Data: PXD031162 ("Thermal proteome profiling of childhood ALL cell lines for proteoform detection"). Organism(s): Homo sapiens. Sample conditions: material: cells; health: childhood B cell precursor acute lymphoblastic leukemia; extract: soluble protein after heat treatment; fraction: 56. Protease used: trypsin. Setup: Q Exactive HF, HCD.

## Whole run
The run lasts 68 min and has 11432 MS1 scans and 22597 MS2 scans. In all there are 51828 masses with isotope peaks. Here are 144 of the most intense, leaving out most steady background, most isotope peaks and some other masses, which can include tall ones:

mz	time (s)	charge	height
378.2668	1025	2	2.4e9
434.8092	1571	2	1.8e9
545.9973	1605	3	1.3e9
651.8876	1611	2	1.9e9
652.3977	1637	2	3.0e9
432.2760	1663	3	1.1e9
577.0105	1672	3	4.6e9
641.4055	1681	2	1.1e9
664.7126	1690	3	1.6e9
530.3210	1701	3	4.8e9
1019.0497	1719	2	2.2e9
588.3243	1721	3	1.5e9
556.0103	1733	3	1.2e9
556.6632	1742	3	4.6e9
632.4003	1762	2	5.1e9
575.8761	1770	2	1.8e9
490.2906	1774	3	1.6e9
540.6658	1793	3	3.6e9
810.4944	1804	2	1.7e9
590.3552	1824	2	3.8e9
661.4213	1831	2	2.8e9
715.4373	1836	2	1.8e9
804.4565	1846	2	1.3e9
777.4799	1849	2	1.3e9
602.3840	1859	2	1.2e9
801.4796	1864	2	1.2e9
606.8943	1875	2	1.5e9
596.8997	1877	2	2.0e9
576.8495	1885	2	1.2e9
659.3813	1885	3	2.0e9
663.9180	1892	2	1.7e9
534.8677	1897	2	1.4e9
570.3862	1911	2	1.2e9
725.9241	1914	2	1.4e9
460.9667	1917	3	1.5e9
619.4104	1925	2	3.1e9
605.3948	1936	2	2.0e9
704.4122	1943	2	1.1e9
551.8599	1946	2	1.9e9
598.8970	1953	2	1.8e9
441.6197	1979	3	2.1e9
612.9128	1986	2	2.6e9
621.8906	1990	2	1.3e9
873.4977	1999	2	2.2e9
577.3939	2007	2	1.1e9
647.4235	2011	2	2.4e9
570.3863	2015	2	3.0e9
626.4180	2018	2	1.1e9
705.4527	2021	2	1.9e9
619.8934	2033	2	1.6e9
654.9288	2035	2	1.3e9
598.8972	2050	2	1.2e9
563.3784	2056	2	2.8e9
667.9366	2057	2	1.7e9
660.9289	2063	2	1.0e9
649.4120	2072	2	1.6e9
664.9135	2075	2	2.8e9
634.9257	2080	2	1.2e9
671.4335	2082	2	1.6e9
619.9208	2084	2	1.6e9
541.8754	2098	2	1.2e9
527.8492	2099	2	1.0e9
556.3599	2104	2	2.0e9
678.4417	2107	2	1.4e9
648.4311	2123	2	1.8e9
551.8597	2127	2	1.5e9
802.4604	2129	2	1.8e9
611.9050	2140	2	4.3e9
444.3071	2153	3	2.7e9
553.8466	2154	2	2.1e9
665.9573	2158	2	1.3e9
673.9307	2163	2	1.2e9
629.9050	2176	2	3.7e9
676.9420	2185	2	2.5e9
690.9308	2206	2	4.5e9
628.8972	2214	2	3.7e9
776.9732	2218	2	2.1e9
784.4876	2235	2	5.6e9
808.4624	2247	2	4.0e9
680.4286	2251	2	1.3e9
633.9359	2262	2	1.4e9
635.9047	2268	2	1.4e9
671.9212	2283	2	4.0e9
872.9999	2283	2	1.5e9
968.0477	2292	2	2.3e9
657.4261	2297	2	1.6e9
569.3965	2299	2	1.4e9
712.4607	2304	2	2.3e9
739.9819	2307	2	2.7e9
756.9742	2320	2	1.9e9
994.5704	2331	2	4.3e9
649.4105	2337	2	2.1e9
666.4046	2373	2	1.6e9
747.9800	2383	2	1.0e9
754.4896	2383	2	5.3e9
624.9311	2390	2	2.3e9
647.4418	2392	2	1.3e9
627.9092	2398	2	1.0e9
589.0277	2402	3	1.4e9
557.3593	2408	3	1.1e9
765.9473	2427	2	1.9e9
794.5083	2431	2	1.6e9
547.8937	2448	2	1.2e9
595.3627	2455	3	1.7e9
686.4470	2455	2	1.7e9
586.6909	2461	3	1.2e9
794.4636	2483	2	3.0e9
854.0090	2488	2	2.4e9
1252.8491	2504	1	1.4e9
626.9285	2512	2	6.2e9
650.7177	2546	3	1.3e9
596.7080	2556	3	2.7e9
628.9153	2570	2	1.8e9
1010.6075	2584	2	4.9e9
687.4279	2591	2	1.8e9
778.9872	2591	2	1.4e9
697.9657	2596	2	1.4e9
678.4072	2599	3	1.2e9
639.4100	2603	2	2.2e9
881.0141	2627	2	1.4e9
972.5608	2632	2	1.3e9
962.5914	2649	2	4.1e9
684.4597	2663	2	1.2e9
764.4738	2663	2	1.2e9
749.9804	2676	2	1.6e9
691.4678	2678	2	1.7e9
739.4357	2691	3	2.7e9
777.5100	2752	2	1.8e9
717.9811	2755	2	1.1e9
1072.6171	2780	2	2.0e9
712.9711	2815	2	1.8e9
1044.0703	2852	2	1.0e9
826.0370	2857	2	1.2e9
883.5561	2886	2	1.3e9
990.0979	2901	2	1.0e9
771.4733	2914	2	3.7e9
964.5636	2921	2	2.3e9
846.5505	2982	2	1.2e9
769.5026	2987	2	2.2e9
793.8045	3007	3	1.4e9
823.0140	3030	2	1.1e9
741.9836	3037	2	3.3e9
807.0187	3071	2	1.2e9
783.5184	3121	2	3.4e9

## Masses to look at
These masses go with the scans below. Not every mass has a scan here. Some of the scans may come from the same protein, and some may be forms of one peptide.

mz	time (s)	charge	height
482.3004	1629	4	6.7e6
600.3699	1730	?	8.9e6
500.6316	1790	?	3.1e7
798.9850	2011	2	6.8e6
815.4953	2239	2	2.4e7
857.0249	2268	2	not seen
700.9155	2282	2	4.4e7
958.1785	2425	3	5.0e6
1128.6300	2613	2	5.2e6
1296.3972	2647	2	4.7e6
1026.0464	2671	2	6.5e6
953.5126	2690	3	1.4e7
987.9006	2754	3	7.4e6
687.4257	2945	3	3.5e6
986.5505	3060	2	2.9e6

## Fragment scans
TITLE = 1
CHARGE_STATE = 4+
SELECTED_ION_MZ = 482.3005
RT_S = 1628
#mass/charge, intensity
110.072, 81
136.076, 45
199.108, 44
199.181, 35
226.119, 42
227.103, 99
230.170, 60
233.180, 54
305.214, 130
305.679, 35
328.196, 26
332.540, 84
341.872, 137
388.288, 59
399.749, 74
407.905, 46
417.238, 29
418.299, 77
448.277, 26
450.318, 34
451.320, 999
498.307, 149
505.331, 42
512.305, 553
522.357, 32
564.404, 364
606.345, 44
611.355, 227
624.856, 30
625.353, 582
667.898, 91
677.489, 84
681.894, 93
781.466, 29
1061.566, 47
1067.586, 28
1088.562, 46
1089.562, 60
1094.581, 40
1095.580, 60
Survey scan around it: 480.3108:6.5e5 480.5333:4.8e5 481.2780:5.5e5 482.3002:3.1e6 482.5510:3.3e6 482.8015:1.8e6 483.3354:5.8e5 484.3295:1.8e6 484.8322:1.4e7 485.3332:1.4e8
Best match: (+304.21)-LSHRPQPELLK(+304.21)
P(correct): 99%
Source protein: Max-binding protein MNT (MNT, Q99583)
Ions assigned:
110.072: H immonium
199.108: internal-PE-28
226.119: internal-PQ
227.103: internal-PE
305.214: whole tag
341.872: b6^3
399.749: b4^2
417.238: b8^3
418.299: b1
448.277: b5^2
451.320: y1
505.331: b2
512.305: b6^2
564.404: y2
625.353: b8^2
677.489: y3
681.894: b9^2
781.466: b4-17

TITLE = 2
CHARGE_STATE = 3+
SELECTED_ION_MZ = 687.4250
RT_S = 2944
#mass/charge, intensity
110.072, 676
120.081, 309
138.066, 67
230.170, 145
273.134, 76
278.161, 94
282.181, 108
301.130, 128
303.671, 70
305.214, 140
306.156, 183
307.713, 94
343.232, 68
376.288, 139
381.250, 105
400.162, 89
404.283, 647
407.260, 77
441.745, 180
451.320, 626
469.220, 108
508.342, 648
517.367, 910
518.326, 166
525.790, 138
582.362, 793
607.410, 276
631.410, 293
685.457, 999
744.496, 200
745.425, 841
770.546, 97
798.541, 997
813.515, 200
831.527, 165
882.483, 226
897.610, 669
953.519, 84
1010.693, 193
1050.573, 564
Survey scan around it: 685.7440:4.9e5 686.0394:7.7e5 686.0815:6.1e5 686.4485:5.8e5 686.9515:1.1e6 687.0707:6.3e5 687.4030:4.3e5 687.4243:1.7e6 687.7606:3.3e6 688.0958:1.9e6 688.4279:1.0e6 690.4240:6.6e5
Best match: (+304.21)-VLPALVIPAHYMK(+304.21)
P(correct): 99%
Source protein: Protein FAM171A1 (FAM171A1, Q5VUB5)
Ions assigned:
110.072: H immonium
273.134: internal-HY-28
282.181: internal-LPA
301.130: internal-HY
305.214: whole tag
306.156: internal-PAH
376.288: a1
381.250: internal-PALV
404.283: b1
441.745: y4^2
451.320: y1
469.220: internal-PAHY
517.367: b2
525.790: y6^2
582.362: y2
685.457: b4
745.425: y3
770.546: a5
798.541: b5
882.483: y4
897.610: b6
953.519: y5
1010.693: b7
1050.573: y6
Apparently also in the isolation window: (+304.21)-VNLLSFTGSTQVGK(+304.21) [z=3] - y2 508.342, b2 518.326, y3 607.410, b3 631.410, b4 744.496, b5 831.527

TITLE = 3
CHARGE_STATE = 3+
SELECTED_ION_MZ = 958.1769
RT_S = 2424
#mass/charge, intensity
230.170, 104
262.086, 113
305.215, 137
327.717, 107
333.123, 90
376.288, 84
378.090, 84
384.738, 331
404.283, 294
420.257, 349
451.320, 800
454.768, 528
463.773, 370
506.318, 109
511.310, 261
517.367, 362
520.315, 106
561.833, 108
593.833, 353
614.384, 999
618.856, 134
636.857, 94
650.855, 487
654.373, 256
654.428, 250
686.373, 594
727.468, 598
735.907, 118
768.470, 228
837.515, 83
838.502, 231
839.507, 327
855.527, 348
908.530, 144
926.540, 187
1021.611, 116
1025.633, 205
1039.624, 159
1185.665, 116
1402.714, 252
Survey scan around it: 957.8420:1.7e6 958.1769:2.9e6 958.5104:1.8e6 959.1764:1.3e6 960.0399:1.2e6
Best match: (+304.21)-VIHNASIM(+15.99)NAVGC(+57.02)C(+57.02)GLQLYK(+304.21)
P(correct): 99%
Source protein: Diphthine methyl ester synthase (DPH5, Q9H2P9)
Ions assigned:
262.086: internal-M(+15.99)N
305.215: whole tag
327.717: b3^2
333.123: internal-M(+15.99)NA
376.288: a1
378.090: internal-GC(+57.02)C(+57.02)
384.738: b4^2
404.283: b1
420.257: b5^2
451.320: y1
454.768: b6-18^2
463.773: b6^2
511.310: b7-18^2
517.367: b2
520.315: b7^2
593.833: b8^2
614.384: y2
650.855: b9^2
654.428: b3
686.373: b10^2
727.468: y3
735.907: b11^2
768.470: b4
837.515: y4-18
838.502: y4-17
839.507: b5
855.527: y4
908.530: b6-18
926.540: b6
1021.611: b7-18
1025.633: y6
1039.624: b7
1185.665: y7
1402.714: y9

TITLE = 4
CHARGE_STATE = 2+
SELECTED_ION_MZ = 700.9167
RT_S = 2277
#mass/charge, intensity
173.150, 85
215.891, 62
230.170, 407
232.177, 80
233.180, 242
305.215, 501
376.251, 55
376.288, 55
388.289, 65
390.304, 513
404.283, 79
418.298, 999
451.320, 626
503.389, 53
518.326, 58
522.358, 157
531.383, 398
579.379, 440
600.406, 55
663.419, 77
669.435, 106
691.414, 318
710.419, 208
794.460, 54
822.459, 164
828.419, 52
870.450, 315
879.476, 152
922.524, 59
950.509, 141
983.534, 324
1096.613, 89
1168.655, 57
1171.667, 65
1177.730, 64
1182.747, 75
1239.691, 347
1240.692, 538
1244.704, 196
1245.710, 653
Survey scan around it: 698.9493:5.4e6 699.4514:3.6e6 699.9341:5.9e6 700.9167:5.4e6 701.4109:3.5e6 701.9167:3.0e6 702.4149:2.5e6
Best match: (+304.21)-IIC(+57.02)MGAK(+304.21)
P(correct): 99%
Source protein: Gamma-glutamylcyclotransferase (GGCT, O75223)
Ions assigned:
305.215: whole tag
390.304: a1
418.298: b1
451.320: y1
503.389: a2
522.358: y2
531.383: b2
579.379: y3
663.419: a3
691.414: b3
710.419: y4
794.460: a4
822.459: b4
870.450: y5
879.476: b5
922.524: a6
950.509: b6
983.534: y6

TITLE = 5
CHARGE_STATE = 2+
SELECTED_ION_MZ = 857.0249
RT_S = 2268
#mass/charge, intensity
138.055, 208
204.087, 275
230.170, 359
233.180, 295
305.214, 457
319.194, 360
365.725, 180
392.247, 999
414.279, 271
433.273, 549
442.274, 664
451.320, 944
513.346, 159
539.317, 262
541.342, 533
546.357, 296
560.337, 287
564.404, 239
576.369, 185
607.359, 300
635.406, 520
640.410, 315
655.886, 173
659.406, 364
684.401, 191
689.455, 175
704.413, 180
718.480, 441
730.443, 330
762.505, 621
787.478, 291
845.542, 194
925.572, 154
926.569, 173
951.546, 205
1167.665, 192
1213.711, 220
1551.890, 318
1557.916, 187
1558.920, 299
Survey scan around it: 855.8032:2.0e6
Best match: (+304.21)-HVVFYPTLK(+304.21) isolated at M+1
P(correct): 99%
Source protein: Chitinase domain-containing protein 1 (CHID1, Q9BWS9)
Ions assigned:
305.214: whole tag
414.279: a1
442.274: b1
451.320: y1
513.346: a2
541.342: b2
564.404: y2
640.410: b3
762.505: y4
787.478: b4
925.572: y5
926.569: y5 isotope

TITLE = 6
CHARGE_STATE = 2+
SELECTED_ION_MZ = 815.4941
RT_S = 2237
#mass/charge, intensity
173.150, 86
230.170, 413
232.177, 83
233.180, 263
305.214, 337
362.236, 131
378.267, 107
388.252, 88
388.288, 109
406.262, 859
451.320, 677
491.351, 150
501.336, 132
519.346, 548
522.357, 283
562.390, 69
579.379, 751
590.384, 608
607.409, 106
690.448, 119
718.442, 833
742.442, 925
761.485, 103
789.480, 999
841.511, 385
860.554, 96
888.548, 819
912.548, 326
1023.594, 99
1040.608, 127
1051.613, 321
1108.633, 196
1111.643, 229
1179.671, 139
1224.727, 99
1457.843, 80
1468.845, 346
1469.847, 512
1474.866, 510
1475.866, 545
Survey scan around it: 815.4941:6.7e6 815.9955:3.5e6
Best match: (+304.21)-TIAQAVYGAK(+304.21)
P(correct): 99%
Source protein: Monofunctional C1-tetrahydrofolate synthase, mitochondrial (MTHFD1L, Q6UB35)
Ions assigned:
305.214: whole tag
378.267: a1
406.262: b1
451.320: y1
491.351: a2
501.336: b2-18
519.346: b2
522.357: y2
562.390: a3
579.379: y3
590.384: b3
690.448: a4
718.442: b4
742.442: y4
761.485: a5
789.480: b5
841.511: y5
860.554: a6
888.548: b6
912.548: y6
1040.608: y7
1051.613: b7
1108.633: b8
1111.643: y8
1179.671: b9
1224.727: y9

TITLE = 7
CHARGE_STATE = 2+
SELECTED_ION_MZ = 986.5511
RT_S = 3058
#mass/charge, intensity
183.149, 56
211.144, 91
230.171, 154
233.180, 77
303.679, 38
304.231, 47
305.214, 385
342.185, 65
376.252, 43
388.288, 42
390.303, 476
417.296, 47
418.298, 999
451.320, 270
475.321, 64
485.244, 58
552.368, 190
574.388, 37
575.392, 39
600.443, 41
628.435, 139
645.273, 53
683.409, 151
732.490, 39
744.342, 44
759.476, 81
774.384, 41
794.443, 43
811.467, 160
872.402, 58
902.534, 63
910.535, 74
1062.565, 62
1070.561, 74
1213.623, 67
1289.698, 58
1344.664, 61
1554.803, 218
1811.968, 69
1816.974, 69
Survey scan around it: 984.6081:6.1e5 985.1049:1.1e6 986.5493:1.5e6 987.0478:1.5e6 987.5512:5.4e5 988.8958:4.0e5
Best match: (+304.21)-LPLME(+14.02)C(+57.02)VQMTK(+304.21)
P(correct): 90%
Source protein: ATP-dependent 6-phosphofructokinase, liver type (PFKL, P17858)
Ions assigned:
183.149: internal-PL-28
211.144: internal-PL
305.214: whole tag
342.185: internal-PLM
390.303: a1
418.298: b1
451.320: y1
485.244: internal-PLME(+14.02)
552.368: y2
600.443: a3
628.435: b3
645.273: internal-PLME(+14.02)C(+57.02)
683.409: y3
744.342: internal-PLME(+14.02)C(+57.02)V
759.476: b4
794.443: y4-17
811.467: y4
902.534: b5
910.535: y5
1062.565: b6
1070.561: y6
1213.623: y7
1289.698: b8
1344.664: y8
1554.803: y10

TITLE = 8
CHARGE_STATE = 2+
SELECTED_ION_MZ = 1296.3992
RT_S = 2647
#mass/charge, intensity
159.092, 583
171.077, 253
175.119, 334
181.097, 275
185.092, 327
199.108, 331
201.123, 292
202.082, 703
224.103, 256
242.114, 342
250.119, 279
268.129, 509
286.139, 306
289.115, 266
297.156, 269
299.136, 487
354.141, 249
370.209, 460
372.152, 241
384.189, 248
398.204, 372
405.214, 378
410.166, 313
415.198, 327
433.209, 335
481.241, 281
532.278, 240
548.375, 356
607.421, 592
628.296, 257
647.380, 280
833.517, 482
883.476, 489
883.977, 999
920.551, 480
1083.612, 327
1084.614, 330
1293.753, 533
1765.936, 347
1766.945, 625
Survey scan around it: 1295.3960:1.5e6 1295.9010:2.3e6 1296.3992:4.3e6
Best match: none found

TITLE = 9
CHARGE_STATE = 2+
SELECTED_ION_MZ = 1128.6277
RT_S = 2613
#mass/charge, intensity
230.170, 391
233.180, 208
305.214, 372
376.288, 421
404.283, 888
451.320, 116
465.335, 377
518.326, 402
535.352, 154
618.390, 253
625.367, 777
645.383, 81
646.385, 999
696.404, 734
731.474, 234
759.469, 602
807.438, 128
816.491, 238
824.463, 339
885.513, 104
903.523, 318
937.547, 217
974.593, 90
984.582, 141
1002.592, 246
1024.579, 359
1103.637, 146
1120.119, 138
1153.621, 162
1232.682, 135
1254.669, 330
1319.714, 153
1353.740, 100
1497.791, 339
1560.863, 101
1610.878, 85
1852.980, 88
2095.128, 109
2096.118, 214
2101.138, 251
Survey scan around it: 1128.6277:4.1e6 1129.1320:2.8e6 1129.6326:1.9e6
Best match: (+304.21)-VNQIGSVTESLQAC(+71.04)K(+304.21)
P(correct): 45%
Runners-up: (+304.21)-VNQIGSVTESIQAC(+71.04)K(+304.21) [45%]
I/L variants: identical fragment masses.
Source protein: Alpha-enolase (ENO1, P06733) (or a close relative)
Ions assigned, taking the likeliest candidate:
305.214: whole tag
376.288: a1
404.283: b1
451.320: y1
518.326: b2
618.390: a3
625.367: y2
646.385: b3
696.404: y3
731.474: a4
759.469: b4
807.438: y4-17
816.491: b5
824.463: y4
885.513: b6-18
903.523: b6
937.547: y5
974.593: a7
984.582: b7-18
1002.592: b7
1024.579: y6
1103.637: b8
1120.119: p-17^2
1153.621: y7
1232.682: b9
1254.669: y8
1319.714: b10
1353.740: y9
1497.791: y11
1560.863: b12
1610.878: y12
1852.980: y14

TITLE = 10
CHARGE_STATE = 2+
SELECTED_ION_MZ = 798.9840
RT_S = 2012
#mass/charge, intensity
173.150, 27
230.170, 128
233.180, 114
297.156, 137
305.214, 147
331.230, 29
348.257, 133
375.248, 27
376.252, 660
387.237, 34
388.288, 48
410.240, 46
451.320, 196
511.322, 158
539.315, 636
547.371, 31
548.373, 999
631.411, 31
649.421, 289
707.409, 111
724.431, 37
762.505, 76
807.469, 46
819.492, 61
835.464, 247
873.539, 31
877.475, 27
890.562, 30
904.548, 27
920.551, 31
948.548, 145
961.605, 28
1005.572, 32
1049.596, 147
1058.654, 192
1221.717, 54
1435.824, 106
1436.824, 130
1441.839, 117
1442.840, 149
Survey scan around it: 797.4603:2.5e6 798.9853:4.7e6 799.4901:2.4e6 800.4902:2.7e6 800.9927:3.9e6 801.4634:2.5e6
Best match: (+304.21)-AYPAQITPK(+304.21)
P(correct): 99%
Source protein: tRNA-dihydrouridine(20) synthase [NAD(P)+]-like (DUS2, Q9NX74)
Ions assigned:
297.156: internal-PAQ
305.214: whole tag
348.257: a1
376.252: b1
410.240: internal-PAQI
451.320: y1
511.322: a2
539.315: b2
548.373: y2
631.411: y3-18
649.421: y3
707.409: b4
762.505: y4
807.469: a5
835.464: b5
873.539: y5-17
890.562: y5
920.551: a6
948.548: b6
961.605: y6
1049.596: b7
1058.654: y7
1221.717: y8

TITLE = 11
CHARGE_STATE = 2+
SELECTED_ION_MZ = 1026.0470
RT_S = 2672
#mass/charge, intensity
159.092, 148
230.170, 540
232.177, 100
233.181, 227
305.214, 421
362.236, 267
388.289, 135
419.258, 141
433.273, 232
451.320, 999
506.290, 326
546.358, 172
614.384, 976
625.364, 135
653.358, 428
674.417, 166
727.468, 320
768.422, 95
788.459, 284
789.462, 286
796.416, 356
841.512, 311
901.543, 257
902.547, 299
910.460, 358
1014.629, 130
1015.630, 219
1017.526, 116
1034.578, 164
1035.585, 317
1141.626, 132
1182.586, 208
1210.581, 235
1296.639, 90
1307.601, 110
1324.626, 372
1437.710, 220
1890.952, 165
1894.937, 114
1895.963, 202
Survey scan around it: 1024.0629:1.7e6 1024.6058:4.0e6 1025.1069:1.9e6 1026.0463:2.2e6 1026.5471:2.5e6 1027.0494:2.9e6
Best match: (+304.21)-GGSFE(+14.02)NNWNIYK(+304.21)
P(correct): 90%
Source protein: ATP-dependent 6-phosphofructokinase, liver type (PFKL, P17858)
Ions assigned:
159.092: W immonium
305.214: whole tag
362.236: b1
419.258: b2
451.320: y1
506.290: b3
614.384: y2
625.364: a4
653.358: b4
727.468: y3
768.422: a5
796.416: b5
841.512: y4
910.460: b6
1017.526: p-17^2
1141.626: y6
1182.586: a8
1210.581: b8
1296.639: a9
1307.601: b9-17
1324.626: b9
1437.710: b10

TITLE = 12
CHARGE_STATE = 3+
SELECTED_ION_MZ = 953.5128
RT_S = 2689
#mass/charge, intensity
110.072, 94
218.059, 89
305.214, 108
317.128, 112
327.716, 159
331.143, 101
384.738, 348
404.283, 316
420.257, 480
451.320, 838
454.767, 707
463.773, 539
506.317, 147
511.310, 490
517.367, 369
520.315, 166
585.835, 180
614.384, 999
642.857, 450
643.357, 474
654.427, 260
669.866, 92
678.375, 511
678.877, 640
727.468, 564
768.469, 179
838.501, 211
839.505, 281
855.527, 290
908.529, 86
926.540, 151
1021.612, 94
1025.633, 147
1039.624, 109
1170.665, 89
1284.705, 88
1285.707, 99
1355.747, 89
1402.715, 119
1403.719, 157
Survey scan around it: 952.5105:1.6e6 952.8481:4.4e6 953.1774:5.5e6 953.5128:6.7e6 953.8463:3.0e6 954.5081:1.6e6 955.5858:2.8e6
Best match: (+304.21)-VIHNASIMNAVGC(+57.02)C(+57.02)GLQLYK(+304.21) isolated at M+2
P(correct): 99%
Source protein: Diphthine methyl ester synthase (DPH5, Q9H2P9)
Ions assigned:
110.072: H immonium
218.059: internal-GC(+57.02)
305.214: whole tag
317.128: internal-MNA
327.716: b3^2
331.143: internal-C(+57.02)GL
384.738: b4^2
404.283: b1
420.257: b5^2
451.320: y1
454.767: b6-18^2
463.773: b6^2
511.310: b7-18^2
517.367: b2
520.315: b7^2
585.835: b8^2
614.384: y2
642.857: b9^2
643.357: b9^2 isotope
654.427: b3
669.866: b10-17^2
678.375: b10^2
678.877: b10^2 isotope
727.468: y3
768.469: b4
838.501: y4-17
839.505: b5
855.527: y4
908.529: b6-18
926.540: b6
1021.612: b7-18
1025.633: y6
1039.624: b7
1170.665: b8
1284.705: b9
1285.707: b9 isotope
1355.747: b10
1402.715: y9
1403.719: y9 isotope

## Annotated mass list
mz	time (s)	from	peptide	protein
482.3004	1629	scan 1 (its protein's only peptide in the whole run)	(+304.21)-LSHRPQPELLK(+304.21)	MNT (rests on one peptide)
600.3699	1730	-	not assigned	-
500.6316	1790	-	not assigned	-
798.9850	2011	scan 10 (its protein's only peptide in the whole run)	(+304.21)-AYPAQITPK(+304.21)	DUS2 (rests on one peptide)
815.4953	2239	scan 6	(+304.21)-TIAQAVYGAK(+304.21)	MTHFD1L
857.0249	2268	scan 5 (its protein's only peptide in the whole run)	(+304.21)-HVVFYPTLK(+304.21) isolated at M+1	CHID1 (rests on one peptide)
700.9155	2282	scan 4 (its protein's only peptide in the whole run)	(+304.21)-IIC(+57.02)MGAK(+304.21)	GGCT (rests on one peptide)
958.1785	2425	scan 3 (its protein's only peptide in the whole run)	(+304.21)-VIHNASIM(+15.99)NAVGC(+57.02)C(+57.02)GLQLYK(+304.21)	DPH5 (rests on one peptide)
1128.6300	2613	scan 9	(+304.21)-VNQIGSVTESLQAC(+71.04)K(+304.21) (I or L uncertain)	ENO1 (or a close relative)
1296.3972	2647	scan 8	not assigned	-
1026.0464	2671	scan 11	(+304.21)-GGSFE(+14.02)NNWNIYK(+304.21)	PFKL
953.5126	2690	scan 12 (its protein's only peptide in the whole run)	(+304.21)-VIHNASIMNAVGC(+57.02)C(+57.02)GLQLYK(+304.21) isolated at M+2	DPH5 (rests on one peptide)
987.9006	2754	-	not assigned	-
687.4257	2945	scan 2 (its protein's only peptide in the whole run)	(+304.21)-VLPALVIPAHYMK(+304.21)	FAM171A1 (rests on one peptide)
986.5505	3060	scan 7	(+304.21)-LPLME(+14.02)C(+57.02)VQMTK(+304.21)	PFKL

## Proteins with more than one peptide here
- Scans 7 and 11: 2 peptides of ATP-dependent 6-phosphofructokinase, liver type (PFKL, P17858). These scans cover residues 346-356 and 375-386 of its 780 residues.